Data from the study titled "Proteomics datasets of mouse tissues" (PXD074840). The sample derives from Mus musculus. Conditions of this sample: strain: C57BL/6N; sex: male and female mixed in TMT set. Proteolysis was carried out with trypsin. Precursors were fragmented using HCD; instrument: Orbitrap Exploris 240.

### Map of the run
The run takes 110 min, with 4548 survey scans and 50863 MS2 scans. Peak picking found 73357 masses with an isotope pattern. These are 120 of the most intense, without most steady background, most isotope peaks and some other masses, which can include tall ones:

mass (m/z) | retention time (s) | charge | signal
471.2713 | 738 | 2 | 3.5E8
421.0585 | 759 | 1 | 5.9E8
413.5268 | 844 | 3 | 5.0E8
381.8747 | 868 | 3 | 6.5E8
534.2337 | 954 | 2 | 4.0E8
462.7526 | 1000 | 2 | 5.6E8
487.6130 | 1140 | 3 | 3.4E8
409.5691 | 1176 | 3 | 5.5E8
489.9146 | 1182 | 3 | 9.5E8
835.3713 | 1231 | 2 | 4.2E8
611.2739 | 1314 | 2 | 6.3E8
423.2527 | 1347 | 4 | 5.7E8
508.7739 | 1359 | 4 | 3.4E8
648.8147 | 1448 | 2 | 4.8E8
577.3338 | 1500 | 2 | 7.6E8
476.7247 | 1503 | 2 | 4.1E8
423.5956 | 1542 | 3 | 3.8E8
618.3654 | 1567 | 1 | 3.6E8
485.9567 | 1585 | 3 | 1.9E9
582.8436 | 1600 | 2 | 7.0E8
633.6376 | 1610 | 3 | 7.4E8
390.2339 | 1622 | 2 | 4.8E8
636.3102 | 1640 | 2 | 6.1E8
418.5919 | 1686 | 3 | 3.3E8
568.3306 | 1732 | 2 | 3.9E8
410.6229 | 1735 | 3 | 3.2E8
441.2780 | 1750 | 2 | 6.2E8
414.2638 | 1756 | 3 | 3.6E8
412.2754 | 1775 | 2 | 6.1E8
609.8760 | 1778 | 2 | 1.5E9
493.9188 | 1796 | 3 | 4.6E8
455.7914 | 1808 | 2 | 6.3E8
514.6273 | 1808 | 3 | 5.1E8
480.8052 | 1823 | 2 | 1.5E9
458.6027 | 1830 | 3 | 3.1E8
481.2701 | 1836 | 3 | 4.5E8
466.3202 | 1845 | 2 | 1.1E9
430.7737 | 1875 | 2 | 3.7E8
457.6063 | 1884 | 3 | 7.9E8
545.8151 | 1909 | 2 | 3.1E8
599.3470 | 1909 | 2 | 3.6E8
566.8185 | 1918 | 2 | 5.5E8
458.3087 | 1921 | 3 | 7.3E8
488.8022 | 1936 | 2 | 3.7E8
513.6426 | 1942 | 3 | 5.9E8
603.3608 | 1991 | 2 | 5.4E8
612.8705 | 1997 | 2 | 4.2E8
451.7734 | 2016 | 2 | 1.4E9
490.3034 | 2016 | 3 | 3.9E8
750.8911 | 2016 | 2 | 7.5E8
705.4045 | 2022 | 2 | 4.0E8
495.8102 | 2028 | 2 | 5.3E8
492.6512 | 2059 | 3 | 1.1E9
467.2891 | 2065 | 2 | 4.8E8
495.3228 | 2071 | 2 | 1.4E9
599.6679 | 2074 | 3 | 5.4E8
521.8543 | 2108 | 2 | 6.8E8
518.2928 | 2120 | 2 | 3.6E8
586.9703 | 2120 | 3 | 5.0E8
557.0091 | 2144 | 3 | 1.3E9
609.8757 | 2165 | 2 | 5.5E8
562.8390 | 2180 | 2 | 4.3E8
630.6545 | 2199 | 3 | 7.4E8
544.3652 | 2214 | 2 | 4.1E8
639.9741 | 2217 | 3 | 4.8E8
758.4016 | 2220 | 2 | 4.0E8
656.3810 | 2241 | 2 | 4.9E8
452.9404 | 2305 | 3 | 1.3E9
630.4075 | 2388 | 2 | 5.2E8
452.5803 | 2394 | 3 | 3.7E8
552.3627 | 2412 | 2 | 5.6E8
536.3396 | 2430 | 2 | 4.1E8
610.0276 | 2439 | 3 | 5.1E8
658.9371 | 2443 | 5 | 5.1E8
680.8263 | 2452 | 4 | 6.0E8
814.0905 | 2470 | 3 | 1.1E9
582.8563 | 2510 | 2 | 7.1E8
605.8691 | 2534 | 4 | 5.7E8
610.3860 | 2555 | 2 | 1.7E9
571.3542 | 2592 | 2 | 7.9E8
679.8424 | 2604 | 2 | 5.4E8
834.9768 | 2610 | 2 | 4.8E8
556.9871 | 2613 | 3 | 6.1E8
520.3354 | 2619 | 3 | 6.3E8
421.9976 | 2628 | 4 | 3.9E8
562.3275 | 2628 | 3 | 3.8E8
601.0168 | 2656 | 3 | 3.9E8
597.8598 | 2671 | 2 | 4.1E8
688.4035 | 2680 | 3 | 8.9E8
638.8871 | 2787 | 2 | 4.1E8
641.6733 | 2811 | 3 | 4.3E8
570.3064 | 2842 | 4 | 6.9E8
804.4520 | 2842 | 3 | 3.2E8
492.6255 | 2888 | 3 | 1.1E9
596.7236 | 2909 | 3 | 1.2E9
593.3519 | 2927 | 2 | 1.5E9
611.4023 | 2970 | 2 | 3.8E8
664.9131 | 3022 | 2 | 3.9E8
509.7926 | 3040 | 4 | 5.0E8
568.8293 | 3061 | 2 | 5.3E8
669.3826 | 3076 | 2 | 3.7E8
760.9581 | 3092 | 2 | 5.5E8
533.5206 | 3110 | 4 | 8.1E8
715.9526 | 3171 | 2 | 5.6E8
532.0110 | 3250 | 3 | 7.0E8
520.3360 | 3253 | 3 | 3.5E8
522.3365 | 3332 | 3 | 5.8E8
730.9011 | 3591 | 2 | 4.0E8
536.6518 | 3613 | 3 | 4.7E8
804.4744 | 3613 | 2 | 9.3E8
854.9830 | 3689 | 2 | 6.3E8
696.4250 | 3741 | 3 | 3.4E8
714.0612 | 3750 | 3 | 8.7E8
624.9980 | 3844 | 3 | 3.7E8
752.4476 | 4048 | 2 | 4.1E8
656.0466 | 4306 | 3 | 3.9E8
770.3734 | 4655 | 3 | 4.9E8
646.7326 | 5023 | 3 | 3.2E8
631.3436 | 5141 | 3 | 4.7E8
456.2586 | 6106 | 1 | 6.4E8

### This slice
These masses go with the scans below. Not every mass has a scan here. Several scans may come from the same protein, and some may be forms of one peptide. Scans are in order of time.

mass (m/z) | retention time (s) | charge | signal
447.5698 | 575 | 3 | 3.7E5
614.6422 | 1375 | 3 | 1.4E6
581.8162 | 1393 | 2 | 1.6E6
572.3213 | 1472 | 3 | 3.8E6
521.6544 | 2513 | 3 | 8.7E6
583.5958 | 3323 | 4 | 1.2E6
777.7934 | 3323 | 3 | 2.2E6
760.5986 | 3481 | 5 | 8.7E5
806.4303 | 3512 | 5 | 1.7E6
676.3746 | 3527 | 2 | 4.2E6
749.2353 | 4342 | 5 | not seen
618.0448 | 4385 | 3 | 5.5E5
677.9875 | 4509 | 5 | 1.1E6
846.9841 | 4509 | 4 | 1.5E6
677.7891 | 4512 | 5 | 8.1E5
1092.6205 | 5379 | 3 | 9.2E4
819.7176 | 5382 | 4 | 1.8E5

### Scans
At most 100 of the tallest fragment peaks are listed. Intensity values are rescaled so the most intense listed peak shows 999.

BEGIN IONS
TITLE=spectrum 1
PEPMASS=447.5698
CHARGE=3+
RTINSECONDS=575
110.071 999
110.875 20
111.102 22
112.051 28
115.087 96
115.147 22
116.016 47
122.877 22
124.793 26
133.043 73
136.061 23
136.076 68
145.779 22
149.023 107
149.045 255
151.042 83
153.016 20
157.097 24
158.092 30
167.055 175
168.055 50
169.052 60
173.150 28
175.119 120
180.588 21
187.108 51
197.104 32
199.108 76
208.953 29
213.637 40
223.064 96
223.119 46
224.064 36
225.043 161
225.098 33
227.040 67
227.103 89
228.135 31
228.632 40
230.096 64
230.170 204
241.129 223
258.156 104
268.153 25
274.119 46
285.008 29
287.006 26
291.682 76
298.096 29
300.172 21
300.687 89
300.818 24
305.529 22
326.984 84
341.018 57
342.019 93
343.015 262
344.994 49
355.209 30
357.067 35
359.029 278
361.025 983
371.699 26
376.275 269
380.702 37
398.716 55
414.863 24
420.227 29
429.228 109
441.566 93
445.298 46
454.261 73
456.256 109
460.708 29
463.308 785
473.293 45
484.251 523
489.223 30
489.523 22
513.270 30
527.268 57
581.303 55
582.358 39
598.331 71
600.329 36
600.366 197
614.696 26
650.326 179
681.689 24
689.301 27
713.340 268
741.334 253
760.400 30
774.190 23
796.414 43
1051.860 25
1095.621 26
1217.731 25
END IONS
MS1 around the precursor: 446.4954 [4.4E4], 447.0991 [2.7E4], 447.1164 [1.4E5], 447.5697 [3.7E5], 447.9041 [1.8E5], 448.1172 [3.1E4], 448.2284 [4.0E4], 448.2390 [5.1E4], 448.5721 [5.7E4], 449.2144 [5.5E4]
Likeliest peptide: TRPEPC(cam)HSK(tmt)
Est. probability: 99%
Marked peaks: 376.275 (y1), 463.308 (y2), 600.366 (y3), 300.687 (y3++), 760.400 (y4), 380.702 (y4++), 429.228 (y5++), 258.156 (b2), 355.209 (b3), 484.251 (b4), 581.303 (b5), 741.334 (b6), 445.298 (y2-H2O), 582.358 (y3-H2O), 291.682 (y3-H2O++), 371.699 (y4-H2O++), 420.227 (y5-H2O++), 241.129 (b2-NH3), 456.256 (a4), 713.340 (a6), 441.566 (prec-H2O+++), 197.104 (internal HS-CO), 199.108 (internal PE-CO), 225.098 (internal HS), 227.103 (internal PE), 298.096 (internal C(cam)H), 110.071 (immonium H), 133.043 (immonium C(cam)), 230.170 (whole tag)

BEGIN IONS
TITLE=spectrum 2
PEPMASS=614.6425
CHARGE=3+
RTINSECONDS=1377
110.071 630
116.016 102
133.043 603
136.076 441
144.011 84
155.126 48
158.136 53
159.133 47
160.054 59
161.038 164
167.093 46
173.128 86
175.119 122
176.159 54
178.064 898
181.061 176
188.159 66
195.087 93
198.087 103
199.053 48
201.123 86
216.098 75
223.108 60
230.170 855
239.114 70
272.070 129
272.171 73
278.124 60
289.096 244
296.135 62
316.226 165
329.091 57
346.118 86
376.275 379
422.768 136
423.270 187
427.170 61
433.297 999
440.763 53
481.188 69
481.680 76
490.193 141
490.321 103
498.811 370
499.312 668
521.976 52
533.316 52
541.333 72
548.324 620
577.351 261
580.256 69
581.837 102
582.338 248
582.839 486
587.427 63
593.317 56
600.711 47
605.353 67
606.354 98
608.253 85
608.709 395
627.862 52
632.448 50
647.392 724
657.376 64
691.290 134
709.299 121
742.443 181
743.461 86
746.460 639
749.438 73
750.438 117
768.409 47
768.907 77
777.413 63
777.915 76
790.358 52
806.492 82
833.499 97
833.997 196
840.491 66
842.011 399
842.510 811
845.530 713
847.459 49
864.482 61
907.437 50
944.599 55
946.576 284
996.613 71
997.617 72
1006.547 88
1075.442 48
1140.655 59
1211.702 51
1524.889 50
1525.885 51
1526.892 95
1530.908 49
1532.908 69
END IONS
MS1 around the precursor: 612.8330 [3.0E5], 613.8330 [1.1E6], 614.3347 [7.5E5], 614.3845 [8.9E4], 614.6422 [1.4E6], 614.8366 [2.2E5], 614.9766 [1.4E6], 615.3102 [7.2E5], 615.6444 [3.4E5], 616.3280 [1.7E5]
Likeliest peptide: C(cam)QGGNNAGHTVVVDGK(tmt)
Est. probability: 99%
Marked peaks: 376.275 (y1), 433.297 (y2), 548.324 (y3), 647.392 (y4), 746.460 (y5), 845.530 (y6), 423.270 (y6++), 946.576 (y7), 1140.655 (y9), 1211.702 (y10), 606.354 (y10++), 777.413 (y14++), 289.096 (b2), 346.118 (b3), 533.316 (y8-H2O++), 768.409 (y14-H2O++), 768.907 (y14-NH3++), 272.070 (b2-NH3), 329.091 (b3-NH3), 490.193 (b10-H2O++), 133.043 (a1), 278.124 (internal GHT-H2O), 296.135 (internal GHT), 110.071 (immonium H), 230.170 (whole tag), 777.915 (y14++ isotope)

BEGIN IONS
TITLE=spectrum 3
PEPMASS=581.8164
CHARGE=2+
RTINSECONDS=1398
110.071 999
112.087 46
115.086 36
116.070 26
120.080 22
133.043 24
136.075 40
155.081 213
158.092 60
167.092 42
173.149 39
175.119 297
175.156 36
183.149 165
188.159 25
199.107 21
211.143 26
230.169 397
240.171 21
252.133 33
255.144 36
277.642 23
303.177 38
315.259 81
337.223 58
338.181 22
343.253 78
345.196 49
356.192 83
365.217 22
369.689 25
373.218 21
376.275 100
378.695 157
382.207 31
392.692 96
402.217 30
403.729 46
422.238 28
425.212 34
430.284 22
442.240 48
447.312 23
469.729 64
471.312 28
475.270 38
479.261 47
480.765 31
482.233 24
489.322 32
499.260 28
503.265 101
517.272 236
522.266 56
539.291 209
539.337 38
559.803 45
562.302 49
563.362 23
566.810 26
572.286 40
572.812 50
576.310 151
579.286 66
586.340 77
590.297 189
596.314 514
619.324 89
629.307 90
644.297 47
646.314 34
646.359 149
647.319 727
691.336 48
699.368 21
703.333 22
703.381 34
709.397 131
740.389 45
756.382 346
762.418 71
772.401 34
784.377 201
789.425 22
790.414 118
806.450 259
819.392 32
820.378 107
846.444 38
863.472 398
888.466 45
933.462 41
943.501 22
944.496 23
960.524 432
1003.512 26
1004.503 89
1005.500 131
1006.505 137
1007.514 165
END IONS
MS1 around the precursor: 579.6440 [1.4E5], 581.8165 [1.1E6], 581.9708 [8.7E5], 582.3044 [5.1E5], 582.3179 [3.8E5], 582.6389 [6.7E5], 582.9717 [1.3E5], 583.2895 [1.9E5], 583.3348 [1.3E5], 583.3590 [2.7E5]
Likeliest peptide: (tmt)-LSTDGSPTR
Est. probability: 90%
Marked peaks: 175.119 (y1), 373.218 (y3), 517.272 (y5), 820.378 (y8), 343.253 (b1), 430.284 (b2), 646.359 (b4), 703.381 (b5), 790.414 (b6), 158.092 (y1-NH3), 356.192 (y3-NH3), 442.240 (y4-H2O), 499.260 (y5-H2O), 772.401 (b6-H2O), 315.259 (a1), 762.418 (a6), 572.812 (prec-H2O++), 112.087 (immonium R-NH3), 230.169 (whole tag)

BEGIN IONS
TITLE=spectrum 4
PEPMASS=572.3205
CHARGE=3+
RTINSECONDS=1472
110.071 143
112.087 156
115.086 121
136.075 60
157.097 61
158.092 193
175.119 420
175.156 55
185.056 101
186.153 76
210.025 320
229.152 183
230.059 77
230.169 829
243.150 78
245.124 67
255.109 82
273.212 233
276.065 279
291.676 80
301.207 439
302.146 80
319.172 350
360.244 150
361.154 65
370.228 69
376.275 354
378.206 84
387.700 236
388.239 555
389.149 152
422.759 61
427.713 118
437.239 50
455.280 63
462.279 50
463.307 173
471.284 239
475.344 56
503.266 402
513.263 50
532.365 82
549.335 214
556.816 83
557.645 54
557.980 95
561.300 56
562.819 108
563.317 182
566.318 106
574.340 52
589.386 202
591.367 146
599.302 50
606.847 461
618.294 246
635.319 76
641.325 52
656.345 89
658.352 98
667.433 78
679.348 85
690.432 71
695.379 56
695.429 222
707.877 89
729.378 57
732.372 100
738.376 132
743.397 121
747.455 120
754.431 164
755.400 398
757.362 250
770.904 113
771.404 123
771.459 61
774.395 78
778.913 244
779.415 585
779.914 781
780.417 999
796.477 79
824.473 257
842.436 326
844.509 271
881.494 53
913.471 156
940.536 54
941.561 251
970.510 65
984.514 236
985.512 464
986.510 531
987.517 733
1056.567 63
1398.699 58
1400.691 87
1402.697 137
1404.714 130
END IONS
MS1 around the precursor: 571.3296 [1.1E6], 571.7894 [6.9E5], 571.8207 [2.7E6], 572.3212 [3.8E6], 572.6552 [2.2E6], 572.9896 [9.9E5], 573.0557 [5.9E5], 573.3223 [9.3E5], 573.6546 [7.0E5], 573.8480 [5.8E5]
Likeliest peptide: (tmt)-ASN(deam)DRPPGTGGVK(tmt)
Est. probability: 99%
Marked peaks: 376.275 (y1), 475.344 (y2), 532.365 (y3), 589.386 (y4), 690.432 (y5), 747.455 (y6), 844.509 (y7), 422.759 (y7++), 941.561 (y8), 471.284 (y8++), 549.335 (y9++), 606.847 (y10++), 707.877 (y12++), 301.207 (b1), 388.239 (b2), 503.266 (b3), 618.294 (b4), 774.395 (b5), 387.700 (b5++), 513.263 (b8++), 462.279 (y8-H2O++), 370.228 (b2-H2O), 757.362 (b5-NH3), 427.713 (b6-NH3++), 273.212 (a1), 360.244 (a2), 566.318 (prec-H2O+++), 112.087 (immonium R-NH3), 230.169 (whole tag)

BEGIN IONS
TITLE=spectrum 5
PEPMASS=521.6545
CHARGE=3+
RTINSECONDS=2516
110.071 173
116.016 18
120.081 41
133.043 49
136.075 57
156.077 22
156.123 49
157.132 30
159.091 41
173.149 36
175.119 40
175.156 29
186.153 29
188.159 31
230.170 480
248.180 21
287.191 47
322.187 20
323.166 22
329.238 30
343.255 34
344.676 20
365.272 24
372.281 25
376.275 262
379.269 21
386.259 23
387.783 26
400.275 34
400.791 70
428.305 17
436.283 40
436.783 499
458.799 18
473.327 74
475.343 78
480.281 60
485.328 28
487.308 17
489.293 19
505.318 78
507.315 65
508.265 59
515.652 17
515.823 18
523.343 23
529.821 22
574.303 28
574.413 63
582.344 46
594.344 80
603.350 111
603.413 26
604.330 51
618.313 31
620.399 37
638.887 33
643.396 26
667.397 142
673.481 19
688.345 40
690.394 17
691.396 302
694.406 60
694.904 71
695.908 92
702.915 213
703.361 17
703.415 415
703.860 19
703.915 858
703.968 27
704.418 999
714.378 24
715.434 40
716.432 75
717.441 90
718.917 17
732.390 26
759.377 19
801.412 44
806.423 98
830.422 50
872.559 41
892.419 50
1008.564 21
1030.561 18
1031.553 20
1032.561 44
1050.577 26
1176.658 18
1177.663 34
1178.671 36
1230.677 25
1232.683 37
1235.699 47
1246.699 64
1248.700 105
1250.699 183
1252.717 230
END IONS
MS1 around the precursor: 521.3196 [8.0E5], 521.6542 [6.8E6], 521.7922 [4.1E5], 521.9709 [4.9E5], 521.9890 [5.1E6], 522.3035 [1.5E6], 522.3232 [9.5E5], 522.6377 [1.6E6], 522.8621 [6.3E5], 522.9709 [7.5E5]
Likeliest peptide: (tmt)-GLK(tmt)DWEK(tmt)
Est. probability: 99%
Marked peaks: 376.275 (y1), 505.318 (y2), 691.396 (y3), 806.423 (y4), 582.344 (y5++), 638.887 (y6++), 287.191 (b1), 400.275 (b2), 379.269 (b3++), 872.559 (b4), 436.783 (b4++), 529.821 (b5++), 594.344 (b6++), 487.308 (y2-H2O), 372.281 (a2), 515.652 (prec-H2O+++), 159.091 (immonium W), 230.170 (whole tag)

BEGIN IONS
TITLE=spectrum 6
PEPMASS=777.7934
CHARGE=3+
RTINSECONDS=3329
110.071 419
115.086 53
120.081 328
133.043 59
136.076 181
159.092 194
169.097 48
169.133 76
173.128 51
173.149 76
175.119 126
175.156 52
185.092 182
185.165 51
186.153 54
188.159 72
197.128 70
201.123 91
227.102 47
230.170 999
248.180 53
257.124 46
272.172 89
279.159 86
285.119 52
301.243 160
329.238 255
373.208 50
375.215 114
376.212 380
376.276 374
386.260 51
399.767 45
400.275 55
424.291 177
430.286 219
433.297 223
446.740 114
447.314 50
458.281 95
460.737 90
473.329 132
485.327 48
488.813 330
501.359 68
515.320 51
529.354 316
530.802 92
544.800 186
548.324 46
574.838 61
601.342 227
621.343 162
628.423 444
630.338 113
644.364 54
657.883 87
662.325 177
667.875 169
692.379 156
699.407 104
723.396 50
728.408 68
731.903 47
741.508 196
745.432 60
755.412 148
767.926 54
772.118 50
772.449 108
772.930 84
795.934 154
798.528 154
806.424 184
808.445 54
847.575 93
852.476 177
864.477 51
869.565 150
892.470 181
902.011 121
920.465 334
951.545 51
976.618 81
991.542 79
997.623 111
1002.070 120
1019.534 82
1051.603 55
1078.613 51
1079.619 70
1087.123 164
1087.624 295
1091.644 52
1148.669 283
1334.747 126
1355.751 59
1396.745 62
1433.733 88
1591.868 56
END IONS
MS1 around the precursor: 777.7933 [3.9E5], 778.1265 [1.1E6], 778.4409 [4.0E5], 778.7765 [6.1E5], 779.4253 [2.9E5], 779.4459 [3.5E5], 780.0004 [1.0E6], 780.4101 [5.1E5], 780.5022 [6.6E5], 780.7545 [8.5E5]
Likeliest peptide: (tmt)-VTVVLGAQWGDEGK(tmt)GK(tmt)
Est. probability: 99%
Marked peaks: 376.276 (y1), 433.297 (y2), 847.575 (y4), 424.291 (y4++), 976.618 (y5), 488.813 (y5++), 1091.644 (y6), 1148.669 (y7), 574.838 (y7++), 1334.747 (y8), 667.875 (y8++), 731.903 (y9++), 795.934 (y11++), 852.476 (y12++), 902.011 (y13++), 951.545 (y14++), 1002.070 (y15++), 329.238 (b1), 430.286 (b2), 529.354 (b3), 628.423 (b4), 741.508 (b5), 798.528 (b6), 869.565 (b7), 997.623 (b8), 1355.751 (b11), 723.396 (y9-NH3++), 301.243 (a1), 501.359 (a3), 772.118 (prec-NH3+++), 257.124 (internal GAQ), 159.092 (immonium W), 230.170 (whole tag), 772.449 (prec-NH3+++ isotope)

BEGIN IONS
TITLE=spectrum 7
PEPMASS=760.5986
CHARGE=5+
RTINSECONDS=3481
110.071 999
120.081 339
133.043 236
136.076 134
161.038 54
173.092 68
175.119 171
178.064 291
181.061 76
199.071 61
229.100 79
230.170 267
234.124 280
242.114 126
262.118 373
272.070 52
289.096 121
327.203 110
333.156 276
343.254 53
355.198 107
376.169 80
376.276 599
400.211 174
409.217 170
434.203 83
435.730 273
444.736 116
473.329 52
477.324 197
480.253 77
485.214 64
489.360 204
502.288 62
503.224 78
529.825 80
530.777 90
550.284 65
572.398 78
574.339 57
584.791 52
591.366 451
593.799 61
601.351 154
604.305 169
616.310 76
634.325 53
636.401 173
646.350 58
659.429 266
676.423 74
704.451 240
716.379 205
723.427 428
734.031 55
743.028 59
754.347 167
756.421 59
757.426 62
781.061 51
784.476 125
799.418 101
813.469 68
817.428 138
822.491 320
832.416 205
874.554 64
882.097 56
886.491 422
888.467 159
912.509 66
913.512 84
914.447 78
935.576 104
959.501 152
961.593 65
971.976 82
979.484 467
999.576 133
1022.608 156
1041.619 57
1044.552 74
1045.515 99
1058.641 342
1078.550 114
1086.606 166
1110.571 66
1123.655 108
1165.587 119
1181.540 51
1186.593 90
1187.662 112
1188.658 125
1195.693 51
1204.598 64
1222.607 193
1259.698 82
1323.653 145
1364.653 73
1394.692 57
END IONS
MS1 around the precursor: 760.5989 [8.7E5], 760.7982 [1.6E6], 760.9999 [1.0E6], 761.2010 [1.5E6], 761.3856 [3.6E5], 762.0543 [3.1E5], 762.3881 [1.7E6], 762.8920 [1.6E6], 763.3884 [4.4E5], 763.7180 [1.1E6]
Likeliest peptide: C(cam)QGGNNAGHTVVVDGK(tmt)EYDFHLLPSGIINTK(tmt)
Est. probability: 90%
Marked peaks: 376.276 (y1), 477.324 (y2), 591.366 (y3), 704.451 (y4), 874.554 (y6), 961.593 (y7), 1058.641 (y8), 529.825 (y8++), 289.096 (b2), 914.447 (b23+++), 574.339 (y3-NH3), 1041.619 (y8-NH3), 272.070 (b2-NH3), 133.043 (a1), 242.114 (internal PSG), 355.198 (internal LPSG), 110.071 (immonium H), 120.081 (immonium F), 136.076 (immonium Y), 230.170 (whole tag)

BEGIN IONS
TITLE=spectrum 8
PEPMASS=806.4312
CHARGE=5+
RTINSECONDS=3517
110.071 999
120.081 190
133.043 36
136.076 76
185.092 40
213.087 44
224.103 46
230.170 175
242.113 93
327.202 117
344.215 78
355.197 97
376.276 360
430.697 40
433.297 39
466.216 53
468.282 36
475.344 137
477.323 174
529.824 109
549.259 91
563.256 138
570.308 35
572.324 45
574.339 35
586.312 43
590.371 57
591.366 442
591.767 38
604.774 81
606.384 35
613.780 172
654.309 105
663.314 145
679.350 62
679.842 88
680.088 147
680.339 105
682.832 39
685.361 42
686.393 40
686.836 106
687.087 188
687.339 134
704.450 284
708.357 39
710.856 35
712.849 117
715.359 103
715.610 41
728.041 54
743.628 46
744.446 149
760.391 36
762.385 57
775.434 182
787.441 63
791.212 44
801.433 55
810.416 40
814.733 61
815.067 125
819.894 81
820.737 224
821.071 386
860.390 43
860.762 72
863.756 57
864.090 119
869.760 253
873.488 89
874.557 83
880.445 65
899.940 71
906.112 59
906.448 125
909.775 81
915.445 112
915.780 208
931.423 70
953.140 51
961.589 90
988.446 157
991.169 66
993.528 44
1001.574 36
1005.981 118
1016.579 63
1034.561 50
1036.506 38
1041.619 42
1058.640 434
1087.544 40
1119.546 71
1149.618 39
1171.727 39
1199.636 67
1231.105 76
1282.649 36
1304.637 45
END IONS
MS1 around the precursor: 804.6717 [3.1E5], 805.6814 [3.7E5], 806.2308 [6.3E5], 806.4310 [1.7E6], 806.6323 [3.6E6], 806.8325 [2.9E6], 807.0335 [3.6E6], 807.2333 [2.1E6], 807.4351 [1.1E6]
Relative to scan 7, this peptide measures about 229.16 Da heavier. Recurring here: scan 7's y1, y2, y3, y4, y6, y7, y8 and y8++.
Likeliest peptide: (tmt)-C(cam)QGGNNAGHTVVVDGK(tmt)EYDFHLLPSGIINTK(tmt)
Est. probability: 99%
Marked peaks: 376.276 (y1), 477.323 (y2), 591.366 (y3), 704.450 (y4), 874.557 (y6), 961.589 (y7), 1058.640 (y8), 529.824 (y8++), 1171.727 (y9), 860.390 (b6), 931.423 (b7), 988.446 (b8), 563.256 (b9++), 613.780 (b10++), 663.314 (b11++), 712.849 (b12++), 762.385 (b13++), 819.894 (b14++), 728.041 (b17+++), 820.737 (b19+++), 869.760 (b20+++), 915.445 (b21+++), 953.140 (b22+++), 574.339 (y3-NH3), 344.215 (y4-NH3++), 1041.619 (y8-NH3), 604.774 (b10-H2O++), 654.309 (b11-H2O++), 185.092 (internal PS), 224.103 (internal PSG-H2O), 242.113 (internal PSG), 355.197 (internal LPSG), 468.282 (internal PSGII), 110.071 (immonium H), 120.081 (immonium F), 133.043 (immonium C(cam)), 136.076 (immonium Y), 230.170 (whole tag), 821.071 (b19+++ isotope), 915.780 (b21+++ isotope)

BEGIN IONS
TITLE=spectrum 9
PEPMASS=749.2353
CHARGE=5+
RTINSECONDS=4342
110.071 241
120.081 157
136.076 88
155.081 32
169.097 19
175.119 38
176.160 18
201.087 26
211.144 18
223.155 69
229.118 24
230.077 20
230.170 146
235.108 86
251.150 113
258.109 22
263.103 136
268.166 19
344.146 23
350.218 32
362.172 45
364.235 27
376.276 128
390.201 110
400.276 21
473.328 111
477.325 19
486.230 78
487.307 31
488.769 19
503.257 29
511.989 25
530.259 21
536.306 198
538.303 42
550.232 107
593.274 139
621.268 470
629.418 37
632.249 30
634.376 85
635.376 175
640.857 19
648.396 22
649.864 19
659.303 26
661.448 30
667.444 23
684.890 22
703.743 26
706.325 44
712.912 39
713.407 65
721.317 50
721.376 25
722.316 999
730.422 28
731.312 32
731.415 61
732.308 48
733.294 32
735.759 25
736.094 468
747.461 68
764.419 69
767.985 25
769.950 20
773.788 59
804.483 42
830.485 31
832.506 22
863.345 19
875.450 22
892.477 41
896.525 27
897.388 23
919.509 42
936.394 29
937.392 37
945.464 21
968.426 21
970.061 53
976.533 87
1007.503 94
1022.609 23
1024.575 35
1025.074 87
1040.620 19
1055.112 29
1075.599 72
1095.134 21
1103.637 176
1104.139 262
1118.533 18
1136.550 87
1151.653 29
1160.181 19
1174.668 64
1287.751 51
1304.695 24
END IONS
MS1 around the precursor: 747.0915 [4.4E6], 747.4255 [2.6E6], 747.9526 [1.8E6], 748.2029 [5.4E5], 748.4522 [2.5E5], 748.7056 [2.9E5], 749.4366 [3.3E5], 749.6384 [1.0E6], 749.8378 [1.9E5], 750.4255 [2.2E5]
Likeliest peptide: (tmt)-AVSFIGNGVVIHLPGLFEEAEK(tmt)NEK(tmt)K(tmt)
Est. probability: 90%
Marked peaks: 376.276 (y1), 667.444 (y5++), 511.989 (y7+++), 896.525 (y9++), 970.061 (y10++), 1055.112 (y12++), 703.743 (y12+++), 1103.637 (y13++), 736.094 (y13+++), 1160.181 (y14++), 773.788 (y14+++), 400.276 (b2), 487.307 (b3), 634.376 (b4), 747.461 (b5), 804.483 (b6), 1095.134 (y13-NH3++), 268.166 (internal LPG), 350.218 (internal VIH), 364.235 (internal IHL), 390.201 (internal LFE), 110.071 (immonium H), 120.081 (immonium F), 230.170 (whole tag), 1104.139 (y13++ isotope)

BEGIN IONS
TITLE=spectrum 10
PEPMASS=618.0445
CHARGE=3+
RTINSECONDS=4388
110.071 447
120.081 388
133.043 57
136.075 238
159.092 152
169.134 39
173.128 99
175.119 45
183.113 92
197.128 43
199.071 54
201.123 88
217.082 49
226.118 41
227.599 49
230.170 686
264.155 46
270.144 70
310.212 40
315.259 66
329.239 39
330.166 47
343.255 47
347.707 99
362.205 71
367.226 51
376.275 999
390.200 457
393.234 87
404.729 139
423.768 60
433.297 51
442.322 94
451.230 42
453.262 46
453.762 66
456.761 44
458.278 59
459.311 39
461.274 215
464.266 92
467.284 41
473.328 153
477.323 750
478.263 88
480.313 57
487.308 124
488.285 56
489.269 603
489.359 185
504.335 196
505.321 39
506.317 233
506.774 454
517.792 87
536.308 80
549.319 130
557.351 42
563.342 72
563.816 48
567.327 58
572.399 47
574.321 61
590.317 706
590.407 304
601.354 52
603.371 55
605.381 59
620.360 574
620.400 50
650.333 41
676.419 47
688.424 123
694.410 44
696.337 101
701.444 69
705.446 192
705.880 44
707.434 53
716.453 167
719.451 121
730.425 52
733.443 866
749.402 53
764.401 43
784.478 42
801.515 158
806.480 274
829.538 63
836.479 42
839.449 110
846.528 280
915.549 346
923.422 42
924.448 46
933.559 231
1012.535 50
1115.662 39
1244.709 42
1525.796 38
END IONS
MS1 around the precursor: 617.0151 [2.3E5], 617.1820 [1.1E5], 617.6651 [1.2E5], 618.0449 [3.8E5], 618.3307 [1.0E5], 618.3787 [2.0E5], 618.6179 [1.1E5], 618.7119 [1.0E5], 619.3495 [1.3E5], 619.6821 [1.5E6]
Likeliest peptide: (tmt)-IYGGILSLSEITK(tmt)
Est. probability: 99%
Marked peaks: 376.275 (y1), 477.323 (y2), 590.407 (y3), 719.451 (y4), 806.480 (y5), 343.255 (b1), 506.317 (b2), 563.342 (b3), 620.360 (b4), 733.443 (b5), 846.528 (b6), 933.559 (b7), 459.311 (y2-H2O), 572.399 (y3-H2O), 701.444 (y4-H2O), 915.549 (b7-H2O), 1115.662 (b9-H2O), 1244.709 (b10-H2O), 315.259 (a1), 705.446 (a5), 330.166 (internal LSE), 136.075 (immonium Y), 230.170 (whole tag)

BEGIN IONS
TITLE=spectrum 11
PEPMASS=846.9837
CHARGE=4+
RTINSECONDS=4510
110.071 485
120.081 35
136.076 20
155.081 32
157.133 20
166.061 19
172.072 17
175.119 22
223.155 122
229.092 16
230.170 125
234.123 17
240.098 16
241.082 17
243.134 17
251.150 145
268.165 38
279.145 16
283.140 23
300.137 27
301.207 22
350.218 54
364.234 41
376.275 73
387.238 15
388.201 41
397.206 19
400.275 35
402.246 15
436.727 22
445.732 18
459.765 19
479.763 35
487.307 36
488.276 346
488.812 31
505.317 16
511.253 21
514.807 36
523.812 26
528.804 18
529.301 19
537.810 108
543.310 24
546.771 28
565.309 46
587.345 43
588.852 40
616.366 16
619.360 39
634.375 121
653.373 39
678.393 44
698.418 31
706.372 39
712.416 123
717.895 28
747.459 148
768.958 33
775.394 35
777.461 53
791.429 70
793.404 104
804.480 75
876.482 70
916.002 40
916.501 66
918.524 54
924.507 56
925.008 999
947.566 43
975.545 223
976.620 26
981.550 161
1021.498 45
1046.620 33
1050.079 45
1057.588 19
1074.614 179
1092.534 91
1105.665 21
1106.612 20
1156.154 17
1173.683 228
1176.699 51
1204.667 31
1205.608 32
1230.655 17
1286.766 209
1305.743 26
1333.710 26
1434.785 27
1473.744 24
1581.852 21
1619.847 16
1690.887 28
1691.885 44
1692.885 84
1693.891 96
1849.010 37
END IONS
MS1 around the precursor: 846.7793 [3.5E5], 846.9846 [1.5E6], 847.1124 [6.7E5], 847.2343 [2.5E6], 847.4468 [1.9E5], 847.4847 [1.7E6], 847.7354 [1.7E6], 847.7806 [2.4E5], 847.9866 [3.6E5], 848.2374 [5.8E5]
Against scan 9, the neutral mass is about 357.23 Da lighter. Shared peaks include scan 9's b2, b3, b4, b5, b6 and y1. Shifted by that mass, divided by the ion's charge: that scan's y9++ to 717.895 (y8++ here), y10++ to 791.429 (y9++ here), y12++ to 876.482 (y11++ here), y13++ to 925.008 (y12++ here), y14++ to 981.550 (y13++ here).
Likeliest peptide: (tmt)-AVSFIGNGVVIHLPGLFEEAEK(tmt)NEK(tmt)
Est. probability: 99%
Marked peaks: 376.275 (y1), 505.317 (y2), 619.360 (y3), 976.620 (y4), 488.812 (y4++), 1105.665 (y5), 1176.699 (y6), 588.852 (y6++), 1305.743 (y7), 653.373 (y7++), 1434.785 (y8), 717.895 (y8++), 1581.852 (y9), 791.429 (y9++), 876.482 (y11++), 1849.010 (y12), 925.008 (y12++), 981.550 (y13++), 1050.079 (y14++), 1106.612 (y15++), 1156.154 (y16++), 301.207 (b1), 400.275 (b2), 487.307 (b3), 634.375 (b4), 747.459 (b5), 804.480 (b6), 918.524 (b7), 975.545 (b8), 1074.614 (b9), 1173.683 (b10), 1286.766 (b11), 712.416 (b12++), 768.958 (b13++), 916.002 (y12-H2O++), 916.501 (y12-NH3++), 616.366 (b4-H2O), 1057.588 (b9-NH3), 1046.620 (a9), 155.081 (internal PG), 172.072 (internal GN), 223.155 (internal IH-CO), 229.092 (internal GNG), 251.150 (internal IH), 268.165 (internal LPG), 350.218 (internal VIH), 364.234 (internal IHL), 110.071 (immonium H), 120.081 (immonium F), 230.170 (whole tag)
Probably mixed in: (tmt)-QGQYSPMAIEEQVAVIYAGVR, 3+, precursor 846.78. Ions: 175.119 (y1), 402.246 (y4), 543.310 (b3), 565.309 (y5), 678.393 (y6), 706.372 (b4), 777.461 (y7), 793.404 (b5), 947.566 (y9), 1021.498 (b7), 1092.534 (b8), 1204.667 (y11), 1333.710 (y12)

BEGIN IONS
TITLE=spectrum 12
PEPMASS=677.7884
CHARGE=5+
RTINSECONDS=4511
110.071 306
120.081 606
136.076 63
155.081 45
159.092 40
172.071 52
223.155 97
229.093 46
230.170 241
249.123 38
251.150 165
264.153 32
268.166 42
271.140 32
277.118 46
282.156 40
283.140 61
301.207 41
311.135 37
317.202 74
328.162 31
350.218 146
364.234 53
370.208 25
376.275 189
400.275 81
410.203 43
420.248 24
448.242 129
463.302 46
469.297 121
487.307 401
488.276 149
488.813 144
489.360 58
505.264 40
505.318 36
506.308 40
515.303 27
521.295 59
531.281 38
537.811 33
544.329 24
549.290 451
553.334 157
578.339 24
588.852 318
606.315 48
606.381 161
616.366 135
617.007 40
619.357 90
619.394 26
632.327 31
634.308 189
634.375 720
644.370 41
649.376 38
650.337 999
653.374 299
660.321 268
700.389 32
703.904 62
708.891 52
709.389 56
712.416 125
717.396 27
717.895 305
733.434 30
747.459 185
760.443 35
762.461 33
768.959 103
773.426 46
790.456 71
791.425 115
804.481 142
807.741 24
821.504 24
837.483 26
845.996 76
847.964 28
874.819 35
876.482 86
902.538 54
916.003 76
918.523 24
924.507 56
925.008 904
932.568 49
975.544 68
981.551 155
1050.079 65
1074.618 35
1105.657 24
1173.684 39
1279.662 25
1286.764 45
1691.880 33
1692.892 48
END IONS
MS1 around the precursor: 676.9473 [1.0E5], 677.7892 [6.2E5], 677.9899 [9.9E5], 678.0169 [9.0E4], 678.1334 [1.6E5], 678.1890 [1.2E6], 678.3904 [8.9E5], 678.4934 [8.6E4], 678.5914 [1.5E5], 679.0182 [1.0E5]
Same neutral mass as scan 11, in a different charge state and at about the same time. Shared peaks include that scan's y6++, y7++, y8++, y9++, y11++, y12++, y13++ and y14++.
Likeliest peptide: (tmt)-AVSFIGNGVVIHLPGLFEEAEK(tmt)NEK(tmt)
Est. probability: 99%
Marked peaks: 376.275 (y1), 505.318 (y2), 619.357 (y3), 488.813 (y4++), 1105.657 (y5), 553.334 (y5++), 588.852 (y6++), 653.374 (y7++), 717.895 (y8++), 791.425 (y9++), 847.964 (y10++), 876.482 (y11++), 925.008 (y12++), 617.007 (y12+++), 981.551 (y13++), 1050.079 (y14++), 700.389 (y14+++), 301.207 (b1), 400.275 (b2), 487.307 (b3), 634.375 (b4), 747.459 (b5), 804.481 (b6), 918.523 (b7), 975.544 (b8), 1074.618 (b9), 1173.684 (b10), 1286.764 (b11), 712.416 (b12++), 768.959 (b13++), 845.996 (b15++), 902.538 (b16++), 544.329 (y5-H2O++), 644.370 (y7-H2O++), 708.891 (y8-H2O++), 916.003 (y12-H2O++), 469.297 (b3-H2O), 616.366 (b4-H2O), 703.904 (b12-NH3++), 760.443 (b13-NH3++), 837.483 (b15-NH3++), 606.381 (a4), 155.081 (internal PG), 172.071 (internal GN), 223.155 (internal IH-CO), 229.093 (internal GNG), 249.123 (internal FE-CO), 251.150 (internal IH), 268.166 (internal LPG), 271.140 (internal NGV), 277.118 (internal FE), 328.162 (internal GNGV), 350.218 (internal VIH), 364.234 (internal IHL), 370.208 (internal NGVV), 463.302 (internal VIHL), 110.071 (immonium H), 120.081 (immonium F), 230.170 (whole tag), 709.389 (y8-H2O++ isotope)

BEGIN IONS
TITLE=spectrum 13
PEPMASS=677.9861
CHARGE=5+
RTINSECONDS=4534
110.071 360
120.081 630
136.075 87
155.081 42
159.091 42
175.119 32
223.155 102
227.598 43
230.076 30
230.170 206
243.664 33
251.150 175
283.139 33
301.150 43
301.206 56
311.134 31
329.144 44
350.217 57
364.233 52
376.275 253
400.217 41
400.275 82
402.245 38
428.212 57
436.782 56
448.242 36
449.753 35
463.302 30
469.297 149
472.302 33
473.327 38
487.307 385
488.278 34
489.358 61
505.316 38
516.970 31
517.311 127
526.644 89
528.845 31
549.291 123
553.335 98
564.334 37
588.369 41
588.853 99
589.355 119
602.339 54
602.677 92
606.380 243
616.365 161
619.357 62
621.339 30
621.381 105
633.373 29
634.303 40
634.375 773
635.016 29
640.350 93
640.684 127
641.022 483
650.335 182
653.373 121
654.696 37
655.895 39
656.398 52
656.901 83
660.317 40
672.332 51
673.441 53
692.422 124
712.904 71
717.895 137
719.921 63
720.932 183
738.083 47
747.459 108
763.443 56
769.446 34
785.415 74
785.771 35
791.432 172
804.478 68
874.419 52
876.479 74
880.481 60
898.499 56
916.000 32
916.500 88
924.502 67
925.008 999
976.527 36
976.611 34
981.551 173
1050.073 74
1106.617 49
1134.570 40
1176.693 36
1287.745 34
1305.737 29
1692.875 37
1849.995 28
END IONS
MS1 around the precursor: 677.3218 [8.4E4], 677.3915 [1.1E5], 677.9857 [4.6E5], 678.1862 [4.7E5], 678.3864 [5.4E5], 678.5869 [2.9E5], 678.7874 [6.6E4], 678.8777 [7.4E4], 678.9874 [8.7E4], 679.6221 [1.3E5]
Against scan 11, this peptide measures about 0.99 Da heavier. Shared peaks include that scan's y7++, y8++, y9++, y11++, y12++, y13++, y14++ and y15++. Shifted by that mass, divided by the ion's charge: that scan's b8 to 976.527, b11 to 1287.745, b12++ to 712.904, b13++ to 769.446.
Likeliest peptide: (tmt)-AVSFIGN(deam)GVVIHLPGLFEEAEK(tmt)NEK(tmt)
Est. probability: 95%
Marked peaks: 376.275 (y1), 505.316 (y2), 619.357 (y3), 976.611 (y4), 553.335 (y5++), 1176.693 (y6), 588.853 (y6++), 1305.737 (y7), 653.373 (y7++), 717.895 (y8++), 791.432 (y9++), 876.479 (y11++), 925.008 (y12++), 981.551 (y13++), 654.696 (y13+++), 1050.073 (y14++), 1106.617 (y15++), 738.083 (y15+++), 880.481 (y20+++), 301.206 (b1), 400.275 (b2), 487.307 (b3), 634.375 (b4), 747.459 (b5), 804.478 (b6), 976.527 (b8), 1287.745 (b11), 712.904 (b12++), 769.446 (b13++), 602.339 (y3-NH3), 916.000 (y12-H2O++), 916.500 (y12-NH3++), 469.297 (b3-H2O), 616.365 (b4-H2O), 606.380 (a4), 155.081 (internal PG), 223.155 (internal IH-CO), 230.076 (internal GN(deam)G), 251.150 (internal IH), 329.144 (internal GN(deam)GV), 350.217 (internal VIH), 364.233 (internal IHL), 463.302 (internal VIHL), 110.071 (immonium H), 120.081 (immonium F), 230.170 (whole tag), 589.355 (y6++ isotope)

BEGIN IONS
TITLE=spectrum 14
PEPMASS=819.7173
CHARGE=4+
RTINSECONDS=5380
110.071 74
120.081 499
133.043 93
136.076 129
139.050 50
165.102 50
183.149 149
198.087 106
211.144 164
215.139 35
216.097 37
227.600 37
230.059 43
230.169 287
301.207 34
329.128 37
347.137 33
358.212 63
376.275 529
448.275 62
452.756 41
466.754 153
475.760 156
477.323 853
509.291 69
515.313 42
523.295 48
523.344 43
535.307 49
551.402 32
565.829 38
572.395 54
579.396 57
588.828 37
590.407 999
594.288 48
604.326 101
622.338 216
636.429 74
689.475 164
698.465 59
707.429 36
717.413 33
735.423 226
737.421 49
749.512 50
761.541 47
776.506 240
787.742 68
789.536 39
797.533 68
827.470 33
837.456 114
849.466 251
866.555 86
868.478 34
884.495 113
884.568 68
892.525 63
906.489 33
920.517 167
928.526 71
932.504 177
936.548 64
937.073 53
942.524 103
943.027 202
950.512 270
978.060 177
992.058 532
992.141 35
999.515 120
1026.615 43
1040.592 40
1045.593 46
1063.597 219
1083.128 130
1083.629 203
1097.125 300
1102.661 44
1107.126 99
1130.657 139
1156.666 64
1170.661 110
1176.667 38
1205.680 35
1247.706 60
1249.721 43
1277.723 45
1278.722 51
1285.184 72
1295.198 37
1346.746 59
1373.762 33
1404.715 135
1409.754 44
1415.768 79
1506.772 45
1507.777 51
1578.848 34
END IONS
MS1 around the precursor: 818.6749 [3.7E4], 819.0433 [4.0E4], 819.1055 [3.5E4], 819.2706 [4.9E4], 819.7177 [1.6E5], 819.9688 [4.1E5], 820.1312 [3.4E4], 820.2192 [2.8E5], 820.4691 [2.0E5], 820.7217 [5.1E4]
Likeliest peptide: (tmt)-AFSSLNTLPEDLRPIVPLFC(cam)SVLTK(tmt)
Est. probability: 99%
Marked peaks: 376.275 (y1), 477.323 (y2), 590.407 (y3), 689.475 (y4), 776.506 (y5), 1107.126 (y17++), 301.207 (b1), 448.275 (b2), 535.307 (b3), 622.338 (b4), 735.423 (b5), 849.466 (b6), 950.512 (b7), 1063.597 (b8), 1404.715 (b11), 837.456 (b13++), 942.524 (b15++), 992.058 (b16++), 1040.592 (b17++), 1097.125 (b18++), 1170.661 (b19++), 572.395 (y3-H2O), 1205.680 (y19-NH3++), 604.326 (b4-H2O), 717.413 (b5-H2O), 932.504 (b7-H2O), 1045.593 (b8-H2O), 1285.184 (b21-H2O++), 707.429 (a5), 183.149 (internal LP-CO), 198.087 (internal NT-H2O), 211.144 (internal LP), 215.139 (internal TL), 216.097 (internal NT), 329.128 (internal C(cam)SV-H2O), 347.137 (internal C(cam)SV), 358.212 (internal PLF), 120.081 (immonium F), 133.043 (immonium C(cam)), 230.169 (whole tag), 943.027 (b15++ isotope)

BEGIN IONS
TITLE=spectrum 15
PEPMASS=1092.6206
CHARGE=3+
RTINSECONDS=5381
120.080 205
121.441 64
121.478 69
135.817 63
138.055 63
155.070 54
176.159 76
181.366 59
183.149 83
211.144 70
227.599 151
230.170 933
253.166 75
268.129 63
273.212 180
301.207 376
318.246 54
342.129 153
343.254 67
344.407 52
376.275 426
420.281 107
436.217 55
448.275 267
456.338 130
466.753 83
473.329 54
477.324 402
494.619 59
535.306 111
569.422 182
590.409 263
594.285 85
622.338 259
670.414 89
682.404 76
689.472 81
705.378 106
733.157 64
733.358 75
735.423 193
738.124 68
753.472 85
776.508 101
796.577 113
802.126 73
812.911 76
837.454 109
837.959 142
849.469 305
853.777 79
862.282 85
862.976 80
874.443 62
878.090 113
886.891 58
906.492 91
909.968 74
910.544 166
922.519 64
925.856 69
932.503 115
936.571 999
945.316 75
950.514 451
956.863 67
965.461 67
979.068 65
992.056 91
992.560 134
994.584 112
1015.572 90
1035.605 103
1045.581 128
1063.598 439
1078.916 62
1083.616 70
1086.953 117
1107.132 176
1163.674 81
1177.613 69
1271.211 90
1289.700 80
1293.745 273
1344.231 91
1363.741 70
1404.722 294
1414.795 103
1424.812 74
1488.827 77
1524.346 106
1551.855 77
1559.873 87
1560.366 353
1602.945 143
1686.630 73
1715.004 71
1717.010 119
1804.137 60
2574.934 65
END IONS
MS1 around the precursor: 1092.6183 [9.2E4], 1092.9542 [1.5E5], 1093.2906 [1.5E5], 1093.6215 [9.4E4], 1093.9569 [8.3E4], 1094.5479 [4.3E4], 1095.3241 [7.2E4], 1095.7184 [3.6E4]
Same neutral mass as scan 14, in a different charge state and at about the same time. The peaks in common include scan 14's b13++, b16++, y1, y2, y3, y4, y5 and y17++.
Likeliest peptide: (tmt)-AFSSLNTLPEDLRPIVPLFC(cam)SVLTK(tmt)
Est. probability: 99%
Marked peaks: 376.275 (y1), 477.324 (y2), 590.409 (y3), 689.472 (y4), 776.508 (y5), 1083.616 (y7), 1293.745 (y9), 1602.945 (y12), 936.571 (y14++), 1107.132 (y17++), 1163.674 (y18++), 1271.211 (y20++), 1414.795 (y23++), 992.560 (y24+++), 301.207 (b1), 448.275 (b2), 535.306 (b3), 622.338 (b4), 735.423 (b5), 849.469 (b6), 950.514 (b7), 1063.598 (b8), 1289.700 (b10), 1404.722 (b11), 837.454 (b13++), 992.056 (b16++), 932.503 (b7-H2O), 1045.581 (b8-H2O), 273.212 (a1), 420.281 (a2), 922.519 (a7), 1035.605 (a8), 1086.953 (prec-NH3+++), 183.149 (internal LP-CO), 211.144 (internal LP), 342.129 (internal PED), 120.080 (immonium F), 230.170 (whole tag), 837.959 (b13++ isotope)

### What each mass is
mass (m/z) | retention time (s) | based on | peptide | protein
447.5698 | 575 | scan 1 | TRPEPC(cam)HSK(tmt) | Klkb1
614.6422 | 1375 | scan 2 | C(cam)QGGNNAGHTVVVDGK(tmt) | Adss1
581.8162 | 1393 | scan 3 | (tmt)-LSTDGSPTR | Klkb1
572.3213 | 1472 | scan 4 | (tmt)-ASN(deam)DRPPGTGGVK(tmt) | Adss1
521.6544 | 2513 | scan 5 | (tmt)-GLK(tmt)DWEK(tmt) | Adss1
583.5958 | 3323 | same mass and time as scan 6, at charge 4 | (tmt)-VTVVLGAQWGDEGK(tmt)GK(tmt) | Adss1 (or a close relative)
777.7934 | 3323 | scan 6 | (tmt)-VTVVLGAQWGDEGK(tmt)GK(tmt) | Adss1 (or a close relative)
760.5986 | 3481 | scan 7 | C(cam)QGGNNAGHTVVVDGK(tmt)EYDFHLLPSGIINTK(tmt) | Adss1
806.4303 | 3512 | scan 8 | (tmt)-C(cam)QGGNNAGHTVVVDGK(tmt)EYDFHLLPSGIINTK(tmt) | Adss1
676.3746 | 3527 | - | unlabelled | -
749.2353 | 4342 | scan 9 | (tmt)-AVSFIGNGVVIHLPGLFEEAEK(tmt)NEK(tmt)K(tmt) | Adss1
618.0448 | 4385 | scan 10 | (tmt)-IYGGILSLSEITK(tmt) | Klkb1
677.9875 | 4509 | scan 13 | (tmt)-AVSFIGN(deam)GVVIHLPGLFEEAEK(tmt)NEK(tmt) | Adss1
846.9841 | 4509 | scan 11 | (tmt)-AVSFIGNGVVIHLPGLFEEAEK(tmt)NEK(tmt) | Adss1
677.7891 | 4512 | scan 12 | (tmt)-AVSFIGNGVVIHLPGLFEEAEK(tmt)NEK(tmt) | Adss1
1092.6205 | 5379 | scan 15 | (tmt)-AFSSLNTLPEDLRPIVPLFC(cam)SVLTK(tmt) | Pitrm1
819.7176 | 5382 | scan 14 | (tmt)-AFSSLNTLPEDLRPIVPLFC(cam)SVLTK(tmt) | Pitrm1

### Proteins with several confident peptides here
- Scans 1, 3 and 10: 3 peptides of Plasma kallikrein (Klkb1, P26262). These scans cover residues 287-295, 351-359 and 447-459 of its 638 residues.
- Scans 2, 4, 5, 6, 7, 8, 9, 11, 12 and 13: 7 peptides of Adenylosuccinate synthetase isozyme 1 (Adss1, P28650). These scans cover residues 6-18, 33-48 and 63-126 of its 457 residues. 1 of the peptides could also come from a close relative.